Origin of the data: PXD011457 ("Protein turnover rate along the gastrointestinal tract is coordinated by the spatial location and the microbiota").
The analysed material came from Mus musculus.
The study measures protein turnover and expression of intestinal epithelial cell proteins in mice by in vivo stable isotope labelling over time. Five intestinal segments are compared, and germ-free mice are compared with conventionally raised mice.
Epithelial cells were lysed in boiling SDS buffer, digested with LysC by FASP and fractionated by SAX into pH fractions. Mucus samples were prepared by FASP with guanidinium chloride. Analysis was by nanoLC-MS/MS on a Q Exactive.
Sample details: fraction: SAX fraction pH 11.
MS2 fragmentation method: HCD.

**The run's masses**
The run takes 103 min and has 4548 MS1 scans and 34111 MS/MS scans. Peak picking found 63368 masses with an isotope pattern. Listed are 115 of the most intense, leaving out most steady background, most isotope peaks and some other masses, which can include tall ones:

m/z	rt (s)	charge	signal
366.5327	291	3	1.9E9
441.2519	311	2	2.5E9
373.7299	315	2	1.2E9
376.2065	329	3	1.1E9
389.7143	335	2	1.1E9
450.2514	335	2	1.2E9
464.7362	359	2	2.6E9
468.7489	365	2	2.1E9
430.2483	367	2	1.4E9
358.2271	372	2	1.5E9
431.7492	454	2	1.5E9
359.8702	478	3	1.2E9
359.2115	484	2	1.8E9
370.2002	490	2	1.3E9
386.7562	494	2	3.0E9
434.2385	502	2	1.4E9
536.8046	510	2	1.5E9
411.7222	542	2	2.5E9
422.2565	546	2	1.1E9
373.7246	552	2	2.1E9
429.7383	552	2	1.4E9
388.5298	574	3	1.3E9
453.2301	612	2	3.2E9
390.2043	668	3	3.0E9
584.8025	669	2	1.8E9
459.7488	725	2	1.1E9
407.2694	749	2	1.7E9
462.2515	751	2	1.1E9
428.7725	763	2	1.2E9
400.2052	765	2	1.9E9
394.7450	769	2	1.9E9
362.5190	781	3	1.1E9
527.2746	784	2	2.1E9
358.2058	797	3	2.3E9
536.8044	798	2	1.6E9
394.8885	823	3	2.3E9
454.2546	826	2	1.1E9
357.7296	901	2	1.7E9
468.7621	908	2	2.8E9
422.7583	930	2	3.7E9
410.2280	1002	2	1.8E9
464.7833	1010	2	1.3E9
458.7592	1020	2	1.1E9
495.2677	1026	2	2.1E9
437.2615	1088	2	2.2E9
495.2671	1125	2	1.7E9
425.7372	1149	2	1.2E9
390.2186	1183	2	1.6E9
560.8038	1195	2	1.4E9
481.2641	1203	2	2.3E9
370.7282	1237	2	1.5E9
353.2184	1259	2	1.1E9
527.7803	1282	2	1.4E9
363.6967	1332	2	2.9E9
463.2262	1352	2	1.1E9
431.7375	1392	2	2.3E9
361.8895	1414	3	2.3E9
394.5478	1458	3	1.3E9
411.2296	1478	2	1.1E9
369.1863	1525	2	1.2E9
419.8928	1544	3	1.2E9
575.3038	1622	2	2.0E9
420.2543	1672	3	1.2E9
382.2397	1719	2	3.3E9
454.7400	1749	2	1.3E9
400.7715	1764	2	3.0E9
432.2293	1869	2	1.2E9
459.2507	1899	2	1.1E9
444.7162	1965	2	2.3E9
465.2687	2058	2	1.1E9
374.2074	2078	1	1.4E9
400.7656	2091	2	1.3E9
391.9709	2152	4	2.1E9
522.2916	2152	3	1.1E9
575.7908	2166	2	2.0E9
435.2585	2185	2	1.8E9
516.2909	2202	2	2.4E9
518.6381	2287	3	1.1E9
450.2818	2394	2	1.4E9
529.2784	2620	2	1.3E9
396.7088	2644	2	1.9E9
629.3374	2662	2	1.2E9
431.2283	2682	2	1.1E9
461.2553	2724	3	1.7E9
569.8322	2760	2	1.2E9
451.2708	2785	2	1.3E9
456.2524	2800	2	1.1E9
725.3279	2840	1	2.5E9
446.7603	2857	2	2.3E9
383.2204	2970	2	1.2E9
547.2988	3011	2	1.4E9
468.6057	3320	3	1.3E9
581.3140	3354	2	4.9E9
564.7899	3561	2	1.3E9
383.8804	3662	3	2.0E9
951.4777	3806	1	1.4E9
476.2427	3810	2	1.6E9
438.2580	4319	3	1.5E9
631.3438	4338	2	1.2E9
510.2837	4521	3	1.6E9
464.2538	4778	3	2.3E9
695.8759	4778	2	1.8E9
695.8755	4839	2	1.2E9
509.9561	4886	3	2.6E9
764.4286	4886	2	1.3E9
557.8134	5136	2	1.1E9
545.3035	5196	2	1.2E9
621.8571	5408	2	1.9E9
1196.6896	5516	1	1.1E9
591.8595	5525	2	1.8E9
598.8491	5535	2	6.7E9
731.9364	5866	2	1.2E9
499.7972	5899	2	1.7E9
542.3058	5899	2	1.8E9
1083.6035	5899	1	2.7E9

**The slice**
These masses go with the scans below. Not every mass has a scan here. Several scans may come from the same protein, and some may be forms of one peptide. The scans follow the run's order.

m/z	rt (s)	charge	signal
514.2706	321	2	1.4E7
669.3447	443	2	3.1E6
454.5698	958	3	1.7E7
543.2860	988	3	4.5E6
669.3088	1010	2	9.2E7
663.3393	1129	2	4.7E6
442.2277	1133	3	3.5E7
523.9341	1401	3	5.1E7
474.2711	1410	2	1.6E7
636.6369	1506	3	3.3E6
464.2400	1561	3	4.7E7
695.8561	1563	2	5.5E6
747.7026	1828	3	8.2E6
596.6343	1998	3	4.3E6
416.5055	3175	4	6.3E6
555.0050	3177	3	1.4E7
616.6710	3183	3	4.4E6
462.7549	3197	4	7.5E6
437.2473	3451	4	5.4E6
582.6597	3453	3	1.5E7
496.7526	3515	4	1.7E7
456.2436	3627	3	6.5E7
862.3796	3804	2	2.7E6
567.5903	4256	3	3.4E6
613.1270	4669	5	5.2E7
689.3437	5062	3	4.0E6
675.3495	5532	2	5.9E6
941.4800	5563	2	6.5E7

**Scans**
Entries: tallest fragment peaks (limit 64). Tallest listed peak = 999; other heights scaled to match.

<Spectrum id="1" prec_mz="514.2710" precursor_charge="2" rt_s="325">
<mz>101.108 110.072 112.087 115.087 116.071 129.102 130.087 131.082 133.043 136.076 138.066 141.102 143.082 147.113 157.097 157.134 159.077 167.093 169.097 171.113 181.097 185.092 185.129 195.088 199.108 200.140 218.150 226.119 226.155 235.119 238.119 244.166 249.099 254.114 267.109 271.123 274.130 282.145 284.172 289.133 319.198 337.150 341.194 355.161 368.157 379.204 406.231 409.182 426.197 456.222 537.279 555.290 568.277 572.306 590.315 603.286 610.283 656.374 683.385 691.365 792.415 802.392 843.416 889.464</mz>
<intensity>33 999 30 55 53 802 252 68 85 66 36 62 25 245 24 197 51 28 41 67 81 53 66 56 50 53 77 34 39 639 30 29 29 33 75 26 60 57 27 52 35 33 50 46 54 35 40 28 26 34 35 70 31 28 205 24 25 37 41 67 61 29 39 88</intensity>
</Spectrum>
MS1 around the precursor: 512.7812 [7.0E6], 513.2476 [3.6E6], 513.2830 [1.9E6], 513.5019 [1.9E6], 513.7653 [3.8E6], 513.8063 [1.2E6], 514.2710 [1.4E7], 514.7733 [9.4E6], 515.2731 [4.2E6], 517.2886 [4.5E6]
Interpreted peaks:
y1	147.113
y2	284.172
y3	341.194
y4	456.222
y5	555.290
y6	683.385
y7	843.416
b2	185.129
y1-H2O	129.102
y1-NH3	130.087
y5-H2O	537.279
a2	157.134
internal VDGH	409.182
Imm-K	101.108
Imm-H	110.072
Imm-C(cam)	133.043
Top candidate: LAC(+57.02)KVDGHK [99%]
From: Cytoplasmic dynein 1 heavy chain 1 (Dync1h1, Q9JHU4)

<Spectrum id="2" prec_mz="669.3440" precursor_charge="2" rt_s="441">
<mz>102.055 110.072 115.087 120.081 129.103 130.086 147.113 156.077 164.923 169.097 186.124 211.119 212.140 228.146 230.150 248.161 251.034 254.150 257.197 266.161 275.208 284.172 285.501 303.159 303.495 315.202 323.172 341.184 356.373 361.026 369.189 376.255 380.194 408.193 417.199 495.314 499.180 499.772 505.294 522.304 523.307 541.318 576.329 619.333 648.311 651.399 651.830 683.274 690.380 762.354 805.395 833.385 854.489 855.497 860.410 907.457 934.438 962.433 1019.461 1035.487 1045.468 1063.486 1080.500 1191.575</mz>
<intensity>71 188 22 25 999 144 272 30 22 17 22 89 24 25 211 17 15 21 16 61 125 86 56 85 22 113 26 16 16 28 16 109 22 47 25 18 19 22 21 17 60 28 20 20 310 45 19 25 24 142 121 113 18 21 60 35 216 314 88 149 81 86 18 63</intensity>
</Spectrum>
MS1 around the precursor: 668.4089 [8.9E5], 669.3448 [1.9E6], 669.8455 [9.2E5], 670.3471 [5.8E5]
Interpreted peaks:
y1	147.113
y2	275.208
y3	376.255
y4	505.294
y6	690.380
b2	228.146
b6	648.311
b7	762.354
b8	833.385
b8++	417.199
b9	962.433
b10	1063.486
b11	1191.575
y1-H2O	129.103
y1-NH3	130.086
y2-H2O	257.197
b2-NH3	211.119
b4-NH3	369.189
b8-H2O++	408.193
b10-H2O	1045.468
a8	805.395
a9	934.438
a10	1035.487
internal TK-H2O	212.140
internal TK	230.150
Imm-E	102.055
Imm-F	120.081
Top candidate: ARGTFDNAETKK [99%]
From: Cytoplasmic dynein 1 heavy chain 1 (Dync1h1, Q9JHU4)

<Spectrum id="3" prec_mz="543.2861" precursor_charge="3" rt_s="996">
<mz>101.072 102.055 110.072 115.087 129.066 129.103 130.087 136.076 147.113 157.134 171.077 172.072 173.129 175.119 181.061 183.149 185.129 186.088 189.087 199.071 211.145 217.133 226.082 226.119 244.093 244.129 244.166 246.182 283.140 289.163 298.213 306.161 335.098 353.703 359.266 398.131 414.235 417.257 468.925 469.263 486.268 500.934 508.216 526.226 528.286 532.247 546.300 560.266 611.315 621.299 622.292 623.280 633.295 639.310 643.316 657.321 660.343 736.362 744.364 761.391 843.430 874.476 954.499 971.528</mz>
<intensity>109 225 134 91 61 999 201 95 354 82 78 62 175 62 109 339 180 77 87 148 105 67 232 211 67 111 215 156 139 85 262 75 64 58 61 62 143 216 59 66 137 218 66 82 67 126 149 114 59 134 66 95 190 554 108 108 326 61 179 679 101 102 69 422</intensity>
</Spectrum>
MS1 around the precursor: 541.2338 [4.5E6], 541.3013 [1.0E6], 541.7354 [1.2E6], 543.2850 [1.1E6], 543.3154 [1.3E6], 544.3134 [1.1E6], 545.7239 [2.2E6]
Interpreted peaks:
y1	147.113
y3	417.257
y4	546.300
y5	660.343
y6	761.391
y7	874.476
y8	971.528
y8++	486.268
b2	244.093
b6	657.321
y1-H2O	129.103
y1-NH3	130.087
y4-H2O	528.286
y5-NH3	643.316
y6-NH3	744.364
y8-NH3	954.499
b2-H2O	226.082
b4-H2O	398.131
b5-H2O	526.226
b6-H2O	639.310
b7-H2O	736.362
a1	102.055
internal NG	172.072
internal IP-CO	183.149
internal IP	211.145
internal DK	244.129
internal GDKI	414.235
Top candidate: ENGDKIPITNENRK [99%]
From: Ubiquitin-protein ligase E3A (Ube3a, O08759)

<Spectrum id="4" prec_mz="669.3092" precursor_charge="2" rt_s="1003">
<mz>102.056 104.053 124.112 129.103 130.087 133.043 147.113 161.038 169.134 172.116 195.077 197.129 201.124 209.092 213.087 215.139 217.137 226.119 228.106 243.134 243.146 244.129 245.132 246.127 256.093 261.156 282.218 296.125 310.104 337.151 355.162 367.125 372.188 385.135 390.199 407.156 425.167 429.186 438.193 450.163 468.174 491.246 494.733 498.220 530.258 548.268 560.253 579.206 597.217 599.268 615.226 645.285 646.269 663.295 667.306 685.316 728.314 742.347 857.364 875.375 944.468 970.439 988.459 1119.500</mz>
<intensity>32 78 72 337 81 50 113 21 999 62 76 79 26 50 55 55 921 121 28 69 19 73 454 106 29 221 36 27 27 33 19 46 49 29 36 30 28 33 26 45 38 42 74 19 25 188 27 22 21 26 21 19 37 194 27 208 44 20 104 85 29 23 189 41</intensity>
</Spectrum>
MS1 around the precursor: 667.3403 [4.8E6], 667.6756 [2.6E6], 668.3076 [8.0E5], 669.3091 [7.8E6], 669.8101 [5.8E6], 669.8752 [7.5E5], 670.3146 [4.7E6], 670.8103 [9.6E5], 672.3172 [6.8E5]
Interpreted peaks: no assignments
Top candidate: not identified

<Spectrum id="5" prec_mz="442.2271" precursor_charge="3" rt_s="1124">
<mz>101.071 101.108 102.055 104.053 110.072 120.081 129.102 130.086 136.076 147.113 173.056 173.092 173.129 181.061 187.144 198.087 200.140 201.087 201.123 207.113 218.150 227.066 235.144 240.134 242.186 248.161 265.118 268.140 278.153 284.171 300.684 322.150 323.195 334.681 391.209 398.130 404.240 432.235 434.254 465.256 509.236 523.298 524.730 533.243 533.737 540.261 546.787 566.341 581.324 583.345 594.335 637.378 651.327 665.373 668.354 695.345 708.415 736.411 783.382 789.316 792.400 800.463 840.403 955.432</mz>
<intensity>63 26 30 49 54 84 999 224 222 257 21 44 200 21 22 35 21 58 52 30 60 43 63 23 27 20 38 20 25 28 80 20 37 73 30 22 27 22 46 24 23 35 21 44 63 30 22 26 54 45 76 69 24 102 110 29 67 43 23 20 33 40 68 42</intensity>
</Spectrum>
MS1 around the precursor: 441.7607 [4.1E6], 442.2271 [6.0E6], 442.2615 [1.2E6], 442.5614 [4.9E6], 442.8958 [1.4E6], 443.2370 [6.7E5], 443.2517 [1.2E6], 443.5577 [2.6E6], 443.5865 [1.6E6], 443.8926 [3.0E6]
Interpreted peaks:
y1	147.113
y2	278.153
y3	434.254
y4	581.324
y5	668.354
y5++	334.681
y6	783.382
y7	840.403
y8	955.432
b2	242.186
y1-H2O	129.102
y1-NH3	130.086
y5-NH3	651.327
y9-H2O++	533.243
y9-NH3++	533.737
internal SFR	391.209
Imm-Q	101.071
Imm-K	101.108
Imm-M	104.053
Imm-F	120.081
Top candidate: LKQDGDSFRMK [99%]
From: Cytoplasmic dynein 1 heavy chain 1 (Dync1h1, Q9JHU4)

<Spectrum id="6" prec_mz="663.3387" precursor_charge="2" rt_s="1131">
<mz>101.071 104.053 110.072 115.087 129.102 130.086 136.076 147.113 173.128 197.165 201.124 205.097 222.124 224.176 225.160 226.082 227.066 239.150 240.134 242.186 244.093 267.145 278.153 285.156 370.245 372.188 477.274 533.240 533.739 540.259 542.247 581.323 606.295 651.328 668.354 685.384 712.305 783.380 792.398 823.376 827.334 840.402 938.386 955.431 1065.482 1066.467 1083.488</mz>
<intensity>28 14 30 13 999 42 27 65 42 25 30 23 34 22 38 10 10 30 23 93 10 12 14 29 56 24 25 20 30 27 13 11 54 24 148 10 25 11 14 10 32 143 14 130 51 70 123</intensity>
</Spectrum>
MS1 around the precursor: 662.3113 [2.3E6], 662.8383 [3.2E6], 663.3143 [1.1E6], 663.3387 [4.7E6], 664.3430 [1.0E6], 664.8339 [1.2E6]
Interpreted peaks:
y1	147.113
y2	278.153
y4	581.323
y5	668.354
y6	783.380
y7	840.402
y8	955.431
y9	1083.488
y9++	542.247
y10++	606.295
b2	242.186
b3	370.245
y1-H2O	129.102
y1-NH3	130.086
y5-NH3	651.328
y7-NH3	823.376
y9-H2O	1065.482
y9-NH3	1066.467
y9-H2O++	533.240
y9-NH3++	533.739
b2-H2O	224.176
b2-NH3	225.160
internal QD	244.093
internal KQD	372.188
Imm-Q	101.071
Imm-M	104.053
Top candidate: LKQDGDSFRMK via the M+1 peak [99%]
From: Cytoplasmic dynein 1 heavy chain 1 (Dync1h1, Q9JHU4)

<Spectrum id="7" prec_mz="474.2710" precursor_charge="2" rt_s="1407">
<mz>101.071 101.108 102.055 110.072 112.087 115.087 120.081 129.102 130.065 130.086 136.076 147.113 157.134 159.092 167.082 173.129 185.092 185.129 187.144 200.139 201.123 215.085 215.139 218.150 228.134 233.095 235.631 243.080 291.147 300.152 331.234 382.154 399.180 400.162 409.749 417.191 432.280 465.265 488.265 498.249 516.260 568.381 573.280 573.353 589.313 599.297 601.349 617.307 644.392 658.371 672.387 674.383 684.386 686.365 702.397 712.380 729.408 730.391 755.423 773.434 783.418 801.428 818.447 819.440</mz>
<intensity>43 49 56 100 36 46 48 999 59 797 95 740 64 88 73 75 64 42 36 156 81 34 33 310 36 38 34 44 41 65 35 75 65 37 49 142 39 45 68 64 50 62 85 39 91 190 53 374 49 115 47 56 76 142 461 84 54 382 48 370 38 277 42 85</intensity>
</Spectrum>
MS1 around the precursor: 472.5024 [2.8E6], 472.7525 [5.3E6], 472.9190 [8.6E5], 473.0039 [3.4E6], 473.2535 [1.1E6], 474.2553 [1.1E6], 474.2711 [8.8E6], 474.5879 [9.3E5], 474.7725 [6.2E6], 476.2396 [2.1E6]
Interpreted peaks:
y1	147.113
y2	218.150
y3	331.234
y4	432.280
y7++	409.749
b3	417.191
b4	516.260
b5	617.307
b6	730.391
b7	801.428
y1-H2O	129.102
y1-NH3	130.086
y2-H2O	200.139
y2-NH3	201.123
b2-H2O	243.080
b3-H2O	399.180
b3-NH3	400.162
b4-H2O	498.249
b5-H2O	599.297
b5-H2O++	300.152
b6-H2O	712.380
b7-H2O	783.418
a1	102.055
a2	233.095
a4	488.265
a5	589.313
a6	702.397
a7	773.434
precursor-H2O++	465.265
internal LA-CO	157.134
internal LA	185.129
internal TL-CO	187.144
internal TL	215.139
Imm-K	101.108
Imm-R-NH3	112.087
Top candidate: EMRVTLAK [99%]
From: Cytoplasmic dynein 1 heavy chain 1 (Dync1h1, Q9JHU4)

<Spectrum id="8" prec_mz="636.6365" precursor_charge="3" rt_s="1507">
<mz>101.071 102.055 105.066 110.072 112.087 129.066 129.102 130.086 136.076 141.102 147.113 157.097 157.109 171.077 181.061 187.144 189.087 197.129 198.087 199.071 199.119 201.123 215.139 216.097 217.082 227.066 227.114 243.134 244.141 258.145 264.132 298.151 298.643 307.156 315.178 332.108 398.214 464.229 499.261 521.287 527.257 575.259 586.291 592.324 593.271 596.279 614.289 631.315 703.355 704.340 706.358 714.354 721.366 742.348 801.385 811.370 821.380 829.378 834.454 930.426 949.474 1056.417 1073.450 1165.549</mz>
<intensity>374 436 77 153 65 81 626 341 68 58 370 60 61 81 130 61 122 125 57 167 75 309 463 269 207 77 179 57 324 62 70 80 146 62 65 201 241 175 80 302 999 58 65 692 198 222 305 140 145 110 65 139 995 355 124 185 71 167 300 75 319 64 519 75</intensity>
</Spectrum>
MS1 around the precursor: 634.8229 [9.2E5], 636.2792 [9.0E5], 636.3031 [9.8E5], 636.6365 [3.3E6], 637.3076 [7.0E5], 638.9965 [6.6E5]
Interpreted peaks:
y1	147.113
y4	521.287
y5	592.324
y6	721.366
y7	834.454
y8	949.474
y10	1165.549
b2	244.141
b4	398.214
b5	527.257
b5++	264.132
b6	614.289
b7	742.348
b8	829.378
b10	1073.450
y1-H2O	129.102
y1-NH3	130.086
y6-H2O	703.355
y6-NH3	704.340
b2-NH3	227.114
b6-H2O	596.279
b6-H2O++	298.643
b8-H2O	811.370
b10-NH3	1056.417
a5	499.261
a6	586.291
a7	714.354
a8	801.385
internal ES-CO	189.087
internal SQ-H2O	198.087
internal ES-H2O	199.071
internal IE-CO	215.139
internal SQ	216.097
internal ES	217.082
internal IE	243.134
internal ASR	315.178
internal SED	332.108
Imm-Q	101.071
Imm-E	102.055
Imm-R-NH3	112.087
Top candidate: RSPGESQSEDIEASRMK via the M+1 peak [99%]
From: Ubiquitin-protein ligase E3A (Ube3a, O08759)

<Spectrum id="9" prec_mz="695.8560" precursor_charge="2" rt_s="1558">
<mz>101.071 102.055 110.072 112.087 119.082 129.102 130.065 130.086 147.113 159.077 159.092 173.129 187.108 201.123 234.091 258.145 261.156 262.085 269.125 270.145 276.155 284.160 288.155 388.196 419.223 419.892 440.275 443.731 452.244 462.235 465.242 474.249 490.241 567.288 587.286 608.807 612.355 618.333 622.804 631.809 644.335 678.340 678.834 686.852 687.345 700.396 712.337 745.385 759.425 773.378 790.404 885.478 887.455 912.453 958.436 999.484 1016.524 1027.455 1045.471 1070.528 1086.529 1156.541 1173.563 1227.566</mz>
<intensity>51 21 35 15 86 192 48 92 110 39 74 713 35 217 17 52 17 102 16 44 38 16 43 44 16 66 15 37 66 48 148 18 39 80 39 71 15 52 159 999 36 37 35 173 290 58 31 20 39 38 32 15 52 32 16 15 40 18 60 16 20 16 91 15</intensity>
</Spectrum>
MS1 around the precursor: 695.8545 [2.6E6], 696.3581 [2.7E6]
Interpreted peaks:
y1	147.113
y2	276.155
y3	462.235
y4	618.333
y6++	452.244
b2	201.123
b3	288.155
b6	644.335
b7	773.378
b8++	465.242
b10++	622.804
y1-H2O	129.102
y1-NH3	130.086
y2-H2O	258.145
y6-NH3++	443.731
y8-NH3	1086.529
y9-NH3	1173.563
y9-NH3++	587.286
b3-H2O	270.145
b8-NH3	912.453
b10-NH3	1227.566
a2	173.129
a7	745.385
precursor-H2O++	686.852
precursor-NH3++	687.345
internal SA	159.077
Imm-E	102.055
Imm-R-NH3	112.087
Imm-W	159.092
Top candidate: SLSAERERWEK [99%]
From: Cytoplasmic dynein 1 heavy chain 1 (Dync1h1, Q9JHU4)

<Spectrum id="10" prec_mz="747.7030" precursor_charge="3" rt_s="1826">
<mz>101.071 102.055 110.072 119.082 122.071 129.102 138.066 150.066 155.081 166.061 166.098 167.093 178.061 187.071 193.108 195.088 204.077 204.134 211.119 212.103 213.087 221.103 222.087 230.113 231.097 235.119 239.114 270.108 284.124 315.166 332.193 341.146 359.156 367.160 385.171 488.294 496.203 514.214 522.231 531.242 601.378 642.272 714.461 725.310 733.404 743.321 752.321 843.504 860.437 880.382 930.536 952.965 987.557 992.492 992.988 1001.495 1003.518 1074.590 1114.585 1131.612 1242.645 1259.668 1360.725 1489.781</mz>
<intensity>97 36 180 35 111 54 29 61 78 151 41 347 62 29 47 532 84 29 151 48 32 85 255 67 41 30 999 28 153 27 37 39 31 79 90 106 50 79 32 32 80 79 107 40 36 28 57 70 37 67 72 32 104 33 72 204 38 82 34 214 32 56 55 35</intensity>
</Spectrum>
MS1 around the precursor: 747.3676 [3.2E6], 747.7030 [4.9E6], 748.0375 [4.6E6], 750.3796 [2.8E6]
Interpreted peaks:
y2	204.134
y3	332.193
y4	488.294
y5	601.378
y6	714.461
y7	843.504
y8	930.536
y9	987.557
y10	1074.590
y11	1131.612
y12	1259.668
y13	1360.725
y18++	952.965
y19++	1001.495
b2	239.114
b5	522.231
b7	752.321
b8	880.382
y1-H2O	129.102
y3-NH3	315.166
y11-NH3	1114.585
y12-NH3	1242.645
y19-H2O++	992.492
y19-NH3++	992.988
b2-H2O	221.103
a2	211.119
internal PG	155.081
internal GE	187.071
internal QT-H2O	212.103
internal ET-H2O	213.087
internal QT	230.113
internal ET	231.097
internal HP	235.119
internal PGE	284.124
internal TEQ-H2O	341.146
internal TEQ	359.156
internal PGET	385.171
internal PGETE	514.214
internal PGETEQ	642.272
Imm-Q	101.071
Imm-E	102.055
Imm-H	110.072
Top candidate: THPGETEQTQGSGSELLRQGK via the M+1 peak [99%]
From: Rho guanine nucleotide exchange factor 5 (Arhgef5, E9Q7D5)

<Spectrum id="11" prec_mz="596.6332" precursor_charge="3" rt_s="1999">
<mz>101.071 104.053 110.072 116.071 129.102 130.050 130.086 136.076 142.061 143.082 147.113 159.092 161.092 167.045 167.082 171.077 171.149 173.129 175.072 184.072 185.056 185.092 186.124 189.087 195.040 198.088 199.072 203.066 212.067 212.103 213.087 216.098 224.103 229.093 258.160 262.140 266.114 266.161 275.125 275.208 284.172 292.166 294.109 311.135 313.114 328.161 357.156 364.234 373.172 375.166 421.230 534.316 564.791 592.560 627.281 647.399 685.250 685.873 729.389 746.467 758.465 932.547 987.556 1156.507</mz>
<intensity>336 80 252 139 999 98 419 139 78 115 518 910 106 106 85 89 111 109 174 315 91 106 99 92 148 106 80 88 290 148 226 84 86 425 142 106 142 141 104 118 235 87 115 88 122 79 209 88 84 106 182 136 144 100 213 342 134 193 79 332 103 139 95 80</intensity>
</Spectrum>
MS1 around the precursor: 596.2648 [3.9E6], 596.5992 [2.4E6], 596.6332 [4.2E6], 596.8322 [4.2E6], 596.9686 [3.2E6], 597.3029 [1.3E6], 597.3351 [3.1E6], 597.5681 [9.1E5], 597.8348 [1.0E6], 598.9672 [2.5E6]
Interpreted peaks:
y1	147.113
y2	262.140
y8	987.556
y12++	685.873
y13++	729.389
b2	203.066
y1-H2O	129.102
y1-NH3	130.086
y3-NH3	373.172
b2-H2O	185.056
b3-H2O	313.114
a2	175.072
Imm-Q	101.071
Top candidate: DSQSPNTATQRIVQDK [90%]
From: Transportin-2 (Tnpo2, Q99LG2)

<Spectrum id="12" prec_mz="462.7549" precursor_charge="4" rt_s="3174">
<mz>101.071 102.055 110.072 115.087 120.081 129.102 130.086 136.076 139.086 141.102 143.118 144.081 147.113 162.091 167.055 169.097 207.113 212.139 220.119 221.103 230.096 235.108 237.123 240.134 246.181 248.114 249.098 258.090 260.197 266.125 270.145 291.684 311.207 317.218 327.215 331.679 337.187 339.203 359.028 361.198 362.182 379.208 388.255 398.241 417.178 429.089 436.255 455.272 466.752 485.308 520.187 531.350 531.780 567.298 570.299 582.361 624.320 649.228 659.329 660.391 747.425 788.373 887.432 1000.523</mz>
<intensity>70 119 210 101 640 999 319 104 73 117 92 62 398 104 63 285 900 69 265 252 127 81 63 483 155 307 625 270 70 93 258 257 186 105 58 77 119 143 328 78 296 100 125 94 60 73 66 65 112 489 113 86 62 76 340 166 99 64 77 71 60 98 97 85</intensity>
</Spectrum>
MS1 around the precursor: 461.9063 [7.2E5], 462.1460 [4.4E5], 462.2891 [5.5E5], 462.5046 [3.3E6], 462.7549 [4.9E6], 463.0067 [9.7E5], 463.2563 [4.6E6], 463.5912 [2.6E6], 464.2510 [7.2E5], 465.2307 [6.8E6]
Interpreted peaks:
y1	147.113
y2	246.181
y3	317.218
y4	388.255
y5	485.308
y6	582.361
y6++	291.684
b2	266.125
b3	379.208
y1-H2O	129.102
y1-NH3	130.086
b2-H2O	248.114
b2-NH3	249.098
b3-H2O	361.198
b3-NH3	362.182
b8-NH3++	466.752
b9-H2O++	531.780
b10-H2O++	567.298
b11-H2O++	624.320
a1	101.071
internal PAA	240.134
internal PPAA	337.187
internal PAAV	339.203
internal PPAAV	436.255
Imm-E	102.055
Imm-H	110.072
Top candidate: QHLVEVRSMANPPAAVK via the M+1 peak [99%]
From: Cytoplasmic dynein 1 heavy chain 1 (Dync1h1, Q9JHU4)

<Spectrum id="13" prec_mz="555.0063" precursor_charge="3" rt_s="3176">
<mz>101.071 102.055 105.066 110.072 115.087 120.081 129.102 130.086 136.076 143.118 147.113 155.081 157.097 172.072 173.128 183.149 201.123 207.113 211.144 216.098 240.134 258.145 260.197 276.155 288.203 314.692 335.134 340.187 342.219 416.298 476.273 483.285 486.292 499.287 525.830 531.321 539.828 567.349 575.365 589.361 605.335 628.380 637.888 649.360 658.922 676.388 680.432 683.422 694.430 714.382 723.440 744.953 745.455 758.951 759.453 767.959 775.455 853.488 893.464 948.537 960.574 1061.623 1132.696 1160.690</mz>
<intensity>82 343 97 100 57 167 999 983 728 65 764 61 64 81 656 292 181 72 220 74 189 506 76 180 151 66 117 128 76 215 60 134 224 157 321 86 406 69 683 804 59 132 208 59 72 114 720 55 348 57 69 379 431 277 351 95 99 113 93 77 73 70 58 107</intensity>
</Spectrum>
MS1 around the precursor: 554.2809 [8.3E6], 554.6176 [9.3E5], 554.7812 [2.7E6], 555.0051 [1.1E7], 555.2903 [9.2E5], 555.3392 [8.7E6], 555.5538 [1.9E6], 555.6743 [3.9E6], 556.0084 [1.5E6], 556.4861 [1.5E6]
Interpreted peaks:
y1	147.113
y2	276.155
y4	486.292
b2	201.123
b3	258.145
b6++	342.219
b9++	483.285
b10++	539.828
b11++	589.361
b12++	637.888
b13++	694.430
b14++	758.951
y1-H2O	129.102
y1-NH3	130.086
y5-H2O	567.349
y6-H2O	680.432
b3-H2O	240.134
b9-NH3	948.537
b10-NH3	1061.623
b11-NH3	1160.690
a2	173.128
internal PG	155.081
internal VG	157.097
internal PL-CO	183.149
internal PL	211.144
internal PLE	340.187
Imm-Q	101.071
Imm-E	102.055
b14++ isotope	759.453
Top candidate: TVGIRRQPGLVPLEK [99%]
From: Nuclear pore complex protein Nup98-Nup96 (Nup98, Q6PFD9)

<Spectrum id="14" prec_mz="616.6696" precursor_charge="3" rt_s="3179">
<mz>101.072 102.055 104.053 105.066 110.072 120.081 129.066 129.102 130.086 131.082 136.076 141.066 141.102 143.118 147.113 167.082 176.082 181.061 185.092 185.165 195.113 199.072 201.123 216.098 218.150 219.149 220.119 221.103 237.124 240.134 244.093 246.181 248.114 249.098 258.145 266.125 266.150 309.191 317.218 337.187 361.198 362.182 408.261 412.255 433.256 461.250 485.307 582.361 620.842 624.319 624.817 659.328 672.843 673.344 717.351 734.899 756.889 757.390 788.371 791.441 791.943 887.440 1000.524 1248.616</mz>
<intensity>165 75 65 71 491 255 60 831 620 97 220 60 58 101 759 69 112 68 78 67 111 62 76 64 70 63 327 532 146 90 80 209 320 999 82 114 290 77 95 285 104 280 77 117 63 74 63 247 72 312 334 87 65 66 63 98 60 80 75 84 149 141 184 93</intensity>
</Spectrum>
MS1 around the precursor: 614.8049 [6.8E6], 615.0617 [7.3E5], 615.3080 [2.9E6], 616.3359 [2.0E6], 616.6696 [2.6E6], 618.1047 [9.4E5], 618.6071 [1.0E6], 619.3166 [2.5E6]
Interpreted peaks:
y1	147.113
y2	246.181
y3	317.218
y5	485.307
y6	582.361
y12++	620.842
y14++	734.899
y15++	791.441
b2	266.125
y1-H2O	129.102
y1-NH3	130.086
b2-H2O	248.114
b2-NH3	249.098
b3-H2O	361.198
b3-NH3	362.182
b4-NH3	461.250
b11-NH3	1248.616
b11-H2O++	624.319
b12-H2O++	672.843
b14-H2O++	756.889
a1	101.072
internal PP	195.113
internal PAA	240.134
internal PPA	266.150
internal PPAA	337.187
Imm-E	102.055
Imm-M	104.053
Imm-H	110.072
b11-H2O++ isotope	624.817
b12-H2O++ isotope	673.344
b14-H2O++ isotope	757.390
y15++ isotope	791.943
Top candidate: QHLVEVRSMANPPAAVK via the M+1 peak [99%]
From: Cytoplasmic dynein 1 heavy chain 1 (Dync1h1, Q9JHU4)

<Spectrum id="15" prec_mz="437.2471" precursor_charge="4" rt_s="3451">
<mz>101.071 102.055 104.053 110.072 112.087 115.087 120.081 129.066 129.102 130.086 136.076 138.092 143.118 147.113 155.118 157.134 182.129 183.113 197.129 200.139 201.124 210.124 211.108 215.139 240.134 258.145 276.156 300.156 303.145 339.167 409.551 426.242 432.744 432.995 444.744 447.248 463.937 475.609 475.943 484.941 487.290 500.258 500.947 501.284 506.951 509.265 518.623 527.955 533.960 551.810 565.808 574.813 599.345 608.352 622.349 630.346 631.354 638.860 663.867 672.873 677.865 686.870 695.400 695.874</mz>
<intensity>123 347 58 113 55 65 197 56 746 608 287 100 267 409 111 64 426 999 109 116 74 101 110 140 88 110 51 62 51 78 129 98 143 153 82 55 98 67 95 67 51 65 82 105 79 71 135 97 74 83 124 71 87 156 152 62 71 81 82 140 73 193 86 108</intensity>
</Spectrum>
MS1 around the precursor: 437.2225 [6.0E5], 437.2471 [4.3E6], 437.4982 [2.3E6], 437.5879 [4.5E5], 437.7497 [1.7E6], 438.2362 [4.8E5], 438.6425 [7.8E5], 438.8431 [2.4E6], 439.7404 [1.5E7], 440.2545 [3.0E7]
Interpreted peaks:
y1	147.113
y2	276.156
y10++	638.860
y10+++	426.242
y11++	695.400
y11+++	463.937
y12+++	506.951
b13+++	533.960
y1-H2O	129.102
y1-NH3	130.086
y2-H2O	258.145
y10-NH3++	630.346
b2-H2O	210.124
b2-NH3	211.108
b3-H2O	339.167
a1	101.071
a2	200.139
precursor-H2O++++	432.744
precursor-NH3++++	432.995
Imm-E	102.055
Imm-R-NH3	112.087
Imm-Y	136.076
Top candidate: QVELYRNGQRLLEK [90%]
From: Cytoplasmic dynein 1 heavy chain 1 (Dync1h1, Q9JHU4)

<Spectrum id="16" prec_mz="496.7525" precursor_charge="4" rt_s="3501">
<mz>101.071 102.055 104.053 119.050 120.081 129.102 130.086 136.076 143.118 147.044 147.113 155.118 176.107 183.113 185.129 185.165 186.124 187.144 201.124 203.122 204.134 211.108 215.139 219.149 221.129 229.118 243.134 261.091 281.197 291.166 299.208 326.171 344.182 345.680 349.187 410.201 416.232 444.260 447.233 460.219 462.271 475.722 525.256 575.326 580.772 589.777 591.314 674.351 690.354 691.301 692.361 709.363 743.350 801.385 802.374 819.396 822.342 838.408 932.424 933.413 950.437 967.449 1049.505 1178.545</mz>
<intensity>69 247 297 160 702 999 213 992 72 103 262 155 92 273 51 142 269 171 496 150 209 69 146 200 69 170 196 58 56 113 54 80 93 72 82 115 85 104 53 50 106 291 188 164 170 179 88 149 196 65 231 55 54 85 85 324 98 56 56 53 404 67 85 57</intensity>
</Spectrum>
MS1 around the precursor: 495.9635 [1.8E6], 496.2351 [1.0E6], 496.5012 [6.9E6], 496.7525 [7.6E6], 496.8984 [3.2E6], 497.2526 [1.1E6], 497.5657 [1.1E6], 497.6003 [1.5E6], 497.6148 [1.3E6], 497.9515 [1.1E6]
Interpreted peaks: no assignments
Top candidate: unidentified

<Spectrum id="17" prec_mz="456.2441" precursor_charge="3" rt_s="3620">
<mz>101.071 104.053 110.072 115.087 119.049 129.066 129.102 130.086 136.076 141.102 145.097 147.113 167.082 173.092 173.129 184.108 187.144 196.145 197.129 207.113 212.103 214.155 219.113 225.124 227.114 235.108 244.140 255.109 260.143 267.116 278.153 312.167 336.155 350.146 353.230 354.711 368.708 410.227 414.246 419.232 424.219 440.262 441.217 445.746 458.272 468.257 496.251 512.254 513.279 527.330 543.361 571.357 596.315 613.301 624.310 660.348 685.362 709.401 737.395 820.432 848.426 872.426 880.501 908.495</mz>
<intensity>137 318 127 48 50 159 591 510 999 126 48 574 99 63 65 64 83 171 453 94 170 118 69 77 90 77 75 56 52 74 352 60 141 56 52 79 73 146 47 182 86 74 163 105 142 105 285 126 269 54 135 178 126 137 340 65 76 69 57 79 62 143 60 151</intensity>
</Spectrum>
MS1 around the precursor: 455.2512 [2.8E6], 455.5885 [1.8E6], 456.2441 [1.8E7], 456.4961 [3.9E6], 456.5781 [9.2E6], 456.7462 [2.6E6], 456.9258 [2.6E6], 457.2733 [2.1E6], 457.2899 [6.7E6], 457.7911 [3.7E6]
Interpreted peaks:
y1	147.113
y2	278.153
y3	441.217
y4	512.254
y5	613.301
b4	513.279
y1-H2O	129.102
y1-NH3	130.086
y2-H2O	260.143
b2-NH3	225.124
b4-NH3	496.251
b5-NH3	624.310
b5-H2O++	312.167
b6-NH3	737.395
b6-H2O++	368.708
b7-H2O++	419.232
b8-H2O	908.495
a1	101.071
a2	214.155
internal TA-CO	145.097
internal TA	173.092
internal AY-CO	207.113
internal AY	235.108
internal TAY	336.155
Imm-M	104.053
Imm-Y	136.076
Top candidate: QIDRQLTAYMK [99%]
From: Cytoplasmic dynein 1 heavy chain 1 (Dync1h1, Q9JHU4)

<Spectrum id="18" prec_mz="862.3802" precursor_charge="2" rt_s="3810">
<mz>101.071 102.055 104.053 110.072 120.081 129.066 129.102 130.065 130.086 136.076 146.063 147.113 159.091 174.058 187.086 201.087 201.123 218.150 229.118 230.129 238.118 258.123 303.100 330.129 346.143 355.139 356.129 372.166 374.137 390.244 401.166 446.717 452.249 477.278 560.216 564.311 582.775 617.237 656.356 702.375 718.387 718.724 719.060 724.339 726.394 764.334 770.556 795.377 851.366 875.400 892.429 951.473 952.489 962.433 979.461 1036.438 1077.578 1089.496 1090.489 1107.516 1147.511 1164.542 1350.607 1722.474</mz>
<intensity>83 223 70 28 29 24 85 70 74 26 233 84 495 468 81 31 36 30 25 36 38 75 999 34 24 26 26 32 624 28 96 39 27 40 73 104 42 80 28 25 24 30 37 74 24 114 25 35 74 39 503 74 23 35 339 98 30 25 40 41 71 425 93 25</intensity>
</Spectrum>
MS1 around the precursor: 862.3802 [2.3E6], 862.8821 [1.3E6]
Interpreted peaks:
y1	147.113
y3	390.244
y4	477.278
y5	564.311
y6	724.339
y7	795.377
y8	892.429
y8++	446.717
y9	979.461
y10	1107.516
y11	1164.542
y11++	582.775
b1	174.058
b2	303.100
b3	374.137
b4	560.216
b5	617.237
y1-H2O	129.102
y1-NH3	130.086
y8-NH3	875.400
y9-NH3	962.433
y10-NH3	1090.489
y11-NH3	1147.511
b3-H2O	356.129
a1	146.063
a3	346.143
internal EA	201.087
internal AW-CO	230.129
internal AW	258.123
internal WGQ	372.166
Imm-Q	101.071
Imm-E	102.055
Imm-M	104.053
Imm-W	159.091
Top candidate: (+42.01)-MEAWGQSPAC(+57.02)SSSRK [99%]
From: Voltage-gated chloride channel TMC4 (Tmc4, Q7TQ65)

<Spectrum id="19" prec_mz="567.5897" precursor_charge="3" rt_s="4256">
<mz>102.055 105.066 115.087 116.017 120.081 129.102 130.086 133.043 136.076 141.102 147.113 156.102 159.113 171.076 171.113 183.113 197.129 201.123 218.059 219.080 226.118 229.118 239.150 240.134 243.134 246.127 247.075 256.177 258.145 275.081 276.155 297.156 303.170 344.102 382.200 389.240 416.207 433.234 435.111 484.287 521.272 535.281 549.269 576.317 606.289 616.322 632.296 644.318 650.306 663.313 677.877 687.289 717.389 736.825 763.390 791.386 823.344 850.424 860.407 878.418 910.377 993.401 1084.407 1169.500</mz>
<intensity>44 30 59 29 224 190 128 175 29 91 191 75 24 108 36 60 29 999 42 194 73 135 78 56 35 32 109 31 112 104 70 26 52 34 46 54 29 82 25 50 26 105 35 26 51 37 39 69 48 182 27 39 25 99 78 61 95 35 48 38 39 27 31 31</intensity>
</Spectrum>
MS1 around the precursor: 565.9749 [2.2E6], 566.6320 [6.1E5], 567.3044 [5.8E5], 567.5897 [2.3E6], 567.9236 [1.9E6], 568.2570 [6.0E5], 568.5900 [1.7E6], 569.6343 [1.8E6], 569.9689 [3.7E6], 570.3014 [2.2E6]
Interpreted peaks:
y1	147.113
y2	276.155
y3	389.240
y4	549.269
y5	606.289
y6	663.313
y7	823.344
y8	910.377
y11++	687.289
y12++	736.825
b2	229.118
b4	484.287
b5	644.318
b6	791.386
b7	878.418
y1-H2O	129.102
y1-NH3	130.086
y2-H2O	258.145
b7-H2O	860.407
a2	201.123
a5	616.322
a6	763.390
a7	850.424
internal C(+57.02)G	218.059
internal LE	243.134
internal VR	256.177
internal C(+57.02)GG	275.081
internal VRC(+57.02)	416.207
internal C(+57.02)GGC(+57.02)	435.111
Imm-E	102.055
Imm-F	120.081
Imm-C(cam)	133.043
Top candidate: DIVRC(+57.02)FSC(+57.02)GGC(+57.02)LEK [99%]
From: Baculoviral IAP repeat-containing protein 1e (Naip5, Q9R016) (or a close relative)

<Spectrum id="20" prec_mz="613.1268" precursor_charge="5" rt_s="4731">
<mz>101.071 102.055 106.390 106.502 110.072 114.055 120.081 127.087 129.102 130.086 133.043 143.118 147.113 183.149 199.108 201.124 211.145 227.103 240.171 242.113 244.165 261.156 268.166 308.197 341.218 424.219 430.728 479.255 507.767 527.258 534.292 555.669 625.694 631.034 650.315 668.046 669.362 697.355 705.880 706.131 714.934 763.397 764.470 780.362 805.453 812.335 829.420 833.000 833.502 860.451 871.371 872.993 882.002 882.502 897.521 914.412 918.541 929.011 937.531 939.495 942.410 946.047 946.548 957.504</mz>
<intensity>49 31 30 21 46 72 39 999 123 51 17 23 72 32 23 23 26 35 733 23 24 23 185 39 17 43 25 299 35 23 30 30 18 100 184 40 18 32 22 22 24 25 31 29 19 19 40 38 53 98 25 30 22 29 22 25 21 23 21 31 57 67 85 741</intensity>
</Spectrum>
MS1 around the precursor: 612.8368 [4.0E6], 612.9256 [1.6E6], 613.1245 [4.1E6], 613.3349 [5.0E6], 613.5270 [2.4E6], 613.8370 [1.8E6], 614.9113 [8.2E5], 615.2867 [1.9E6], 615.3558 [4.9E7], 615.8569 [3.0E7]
Interpreted peaks: no assignments
Top candidate: no peptide assigned

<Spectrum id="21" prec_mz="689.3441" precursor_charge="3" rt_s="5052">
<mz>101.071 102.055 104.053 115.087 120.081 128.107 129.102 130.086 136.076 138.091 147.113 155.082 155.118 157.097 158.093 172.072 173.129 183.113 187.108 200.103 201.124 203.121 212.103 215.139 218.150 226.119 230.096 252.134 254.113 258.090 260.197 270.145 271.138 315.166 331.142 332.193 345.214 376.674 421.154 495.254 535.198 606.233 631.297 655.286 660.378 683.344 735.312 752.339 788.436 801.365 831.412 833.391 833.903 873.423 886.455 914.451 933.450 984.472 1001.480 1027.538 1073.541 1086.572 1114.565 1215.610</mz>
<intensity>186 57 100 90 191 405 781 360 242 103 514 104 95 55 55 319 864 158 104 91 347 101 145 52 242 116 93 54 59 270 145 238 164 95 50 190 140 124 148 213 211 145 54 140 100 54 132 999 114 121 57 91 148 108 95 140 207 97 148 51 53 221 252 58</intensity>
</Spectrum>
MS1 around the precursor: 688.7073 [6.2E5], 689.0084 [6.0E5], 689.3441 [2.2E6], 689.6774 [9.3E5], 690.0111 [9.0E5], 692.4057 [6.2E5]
Interpreted peaks:
y1	147.113
y2	218.150
y3	332.193
y4	495.254
y5	655.286
y6	752.339
y6++	376.674
y13++	833.391
y15++	933.450
b2	201.124
b7	831.412
b9	1073.541
y1-H2O	129.102
y1-NH3	130.086
y3-NH3	315.166
y6-NH3	735.312
b2-H2O	183.113
b3-H2O	270.145
a2	173.129
precursor-H2O+++	683.344
internal PC(+57.02)-CO	230.096
internal PC(+57.02)	258.090
internal PC(+57.02)Y	421.154
internal PC(+57.02)YN	535.198
internal PC(+57.02)YNA	606.233
Imm-Q	101.071
Imm-E	102.055
Imm-Y	136.076
Top candidate: VTSLC(+57.02)NRIEQIPC(+57.02)YNAK [99%]
From: Nuclear pore complex protein Nup98-Nup96 (Nup98, Q6PFD9)

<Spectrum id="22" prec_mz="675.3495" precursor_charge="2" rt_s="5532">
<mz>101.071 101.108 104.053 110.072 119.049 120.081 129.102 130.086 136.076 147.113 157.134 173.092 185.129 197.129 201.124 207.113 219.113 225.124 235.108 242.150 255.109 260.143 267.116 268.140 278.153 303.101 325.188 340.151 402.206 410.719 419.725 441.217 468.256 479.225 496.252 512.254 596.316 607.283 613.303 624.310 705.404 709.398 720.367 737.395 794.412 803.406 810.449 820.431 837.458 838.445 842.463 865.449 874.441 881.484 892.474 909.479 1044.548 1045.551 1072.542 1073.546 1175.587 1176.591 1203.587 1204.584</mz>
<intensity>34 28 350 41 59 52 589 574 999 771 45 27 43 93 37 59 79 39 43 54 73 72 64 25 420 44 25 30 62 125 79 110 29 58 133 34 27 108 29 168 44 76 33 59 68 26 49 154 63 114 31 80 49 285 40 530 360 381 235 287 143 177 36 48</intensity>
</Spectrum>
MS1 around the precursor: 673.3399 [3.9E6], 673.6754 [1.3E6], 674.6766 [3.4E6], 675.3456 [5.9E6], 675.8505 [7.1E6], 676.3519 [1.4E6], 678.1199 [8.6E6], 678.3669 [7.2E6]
Compared with scan 17, this peptide measures about 17.03 Da lighter. Shared peaks include that scan's y1, y2, y3, y4 and y5. Shifted by that mass: that scan's b4 to 496.252.
Interpreted peaks:
y1	147.113
y2	278.153
y3	441.217
y4	512.254
y5	613.303
b2	225.124
b3	340.151
b4	496.252
b5	624.310
b6	737.395
b7	838.445
b7++	419.725
b8	909.479
b9	1072.542
b10	1203.587
y1-H2O	129.102
y1-NH3	130.086
y2-H2O	260.143
b2-H2O	207.113
b4-NH3	479.225
b5-NH3	607.283
b6-NH3	720.367
b7-H2O	820.431
b7-H2O++	410.719
a2	197.129
a4	468.256
a5	596.316
a6	709.398
a7	810.449
a8	881.484
a9	1044.548
a10	1175.587
internal TA	173.092
internal AY	235.108
internal QL	242.150
Imm-Q	101.071
Imm-K	101.108
Imm-M	104.053
Imm-Y	136.076
a9 isotope	1045.551
b9 isotope	1073.546
a10 isotope	1176.591
b10 isotope	1204.584
Top candidate: (-17.03)-QIDRQLTAYMK [99%]
From: Cytoplasmic dynein 1 heavy chain 1 (Dync1h1, Q9JHU4)

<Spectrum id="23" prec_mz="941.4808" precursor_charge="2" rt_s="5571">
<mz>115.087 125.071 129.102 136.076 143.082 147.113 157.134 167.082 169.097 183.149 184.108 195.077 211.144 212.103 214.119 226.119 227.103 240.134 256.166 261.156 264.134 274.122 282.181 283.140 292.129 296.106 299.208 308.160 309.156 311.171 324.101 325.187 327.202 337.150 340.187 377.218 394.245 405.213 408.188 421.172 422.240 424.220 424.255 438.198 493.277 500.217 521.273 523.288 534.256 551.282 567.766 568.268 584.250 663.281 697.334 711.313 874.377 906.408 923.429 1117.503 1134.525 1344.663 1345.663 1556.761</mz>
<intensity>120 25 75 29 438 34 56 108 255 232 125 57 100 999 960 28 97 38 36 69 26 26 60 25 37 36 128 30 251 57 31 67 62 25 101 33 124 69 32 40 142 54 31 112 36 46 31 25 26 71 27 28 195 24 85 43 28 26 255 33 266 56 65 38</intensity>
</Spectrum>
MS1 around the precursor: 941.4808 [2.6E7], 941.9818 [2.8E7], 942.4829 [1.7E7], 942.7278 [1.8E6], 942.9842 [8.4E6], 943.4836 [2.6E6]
Interpreted peaks: no assignments
Top candidate: unassigned

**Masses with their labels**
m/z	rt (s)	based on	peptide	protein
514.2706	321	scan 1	LAC(+57.02)KVDGHK	Dync1h1
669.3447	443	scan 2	ARGTFDNAETKK	Dync1h1
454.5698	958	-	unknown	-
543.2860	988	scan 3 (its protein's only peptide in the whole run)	ENGDKIPITNENRK	Ube3a (rests on one peptide)
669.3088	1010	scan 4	unknown	-
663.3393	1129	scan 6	LKQDGDSFRMK via the M+1 peak	Dync1h1
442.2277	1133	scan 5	LKQDGDSFRMK	Dync1h1
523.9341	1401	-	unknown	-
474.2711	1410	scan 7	EMRVTLAK	Dync1h1
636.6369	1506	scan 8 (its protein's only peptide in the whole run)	RSPGESQSEDIEASRMK via the M+1 peak	Ube3a (rests on one peptide)
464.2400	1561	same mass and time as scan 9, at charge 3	SLSAERERWEK	Dync1h1
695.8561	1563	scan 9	SLSAERERWEK	Dync1h1
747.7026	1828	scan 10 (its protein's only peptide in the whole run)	THPGETEQTQGSGSELLRQGK via the M+1 peak	Arhgef5 (rests on one peptide)
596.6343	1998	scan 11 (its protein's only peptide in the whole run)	DSQSPNTATQRIVQDK	Tnpo2 (rests on one peptide)
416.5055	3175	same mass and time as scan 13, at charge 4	TVGIRRQPGLVPLEK	Nup98
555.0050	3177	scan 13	TVGIRRQPGLVPLEK	Nup98
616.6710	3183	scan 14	QHLVEVRSMANPPAAVK via the M+1 peak	Dync1h1
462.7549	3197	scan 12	QHLVEVRSMANPPAAVK via the M+1 peak	Dync1h1
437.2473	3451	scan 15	QVELYRNGQRLLEK	Dync1h1
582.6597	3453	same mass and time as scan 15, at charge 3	QVELYRNGQRLLEK	Dync1h1
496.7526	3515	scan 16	unknown	-
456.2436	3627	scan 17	QIDRQLTAYMK	Dync1h1
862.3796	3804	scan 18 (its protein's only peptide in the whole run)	(+42.01)-MEAWGQSPAC(+57.02)SSSRK	Tmc4 (rests on one peptide)
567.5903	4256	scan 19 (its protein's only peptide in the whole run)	DIVRC(+57.02)FSC(+57.02)GGC(+57.02)LEK	Naip5 (or a close relative) (rests on one peptide)
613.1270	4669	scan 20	unknown	-
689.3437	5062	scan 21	VTSLC(+57.02)NRIEQIPC(+57.02)YNAK	Nup98
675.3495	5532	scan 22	(-17.03)-QIDRQLTAYMK	Dync1h1
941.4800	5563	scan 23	unknown	-

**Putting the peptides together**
- Scans 1, 2, 5, 6, 7, 9, 12, 14, 15, 17 and 22: 8 peptides of Cytoplasmic dynein 1 heavy chain 1 (Dync1h1, Q9JHU4). These scans cover residues 651-661, 680-690, 1087-1098, 1184-1197, 1706-1713, 3300-3316, 3479-3489 and 4282-4290 of its 4644 residues.
- Scans 3 and 8: 2 peptides of Ubiquitin-protein ligase E3A (Ube3a, O08759). These scans cover residues 7-23 and 693-706 of its 870 residues.
- Scans 13 and 21: 2 peptides of Nuclear pore complex protein Nup98-Nup96 (Nup98, Q6PFD9). These scans cover residues 1107-1121 and 1722-1738 of its 1816 residues.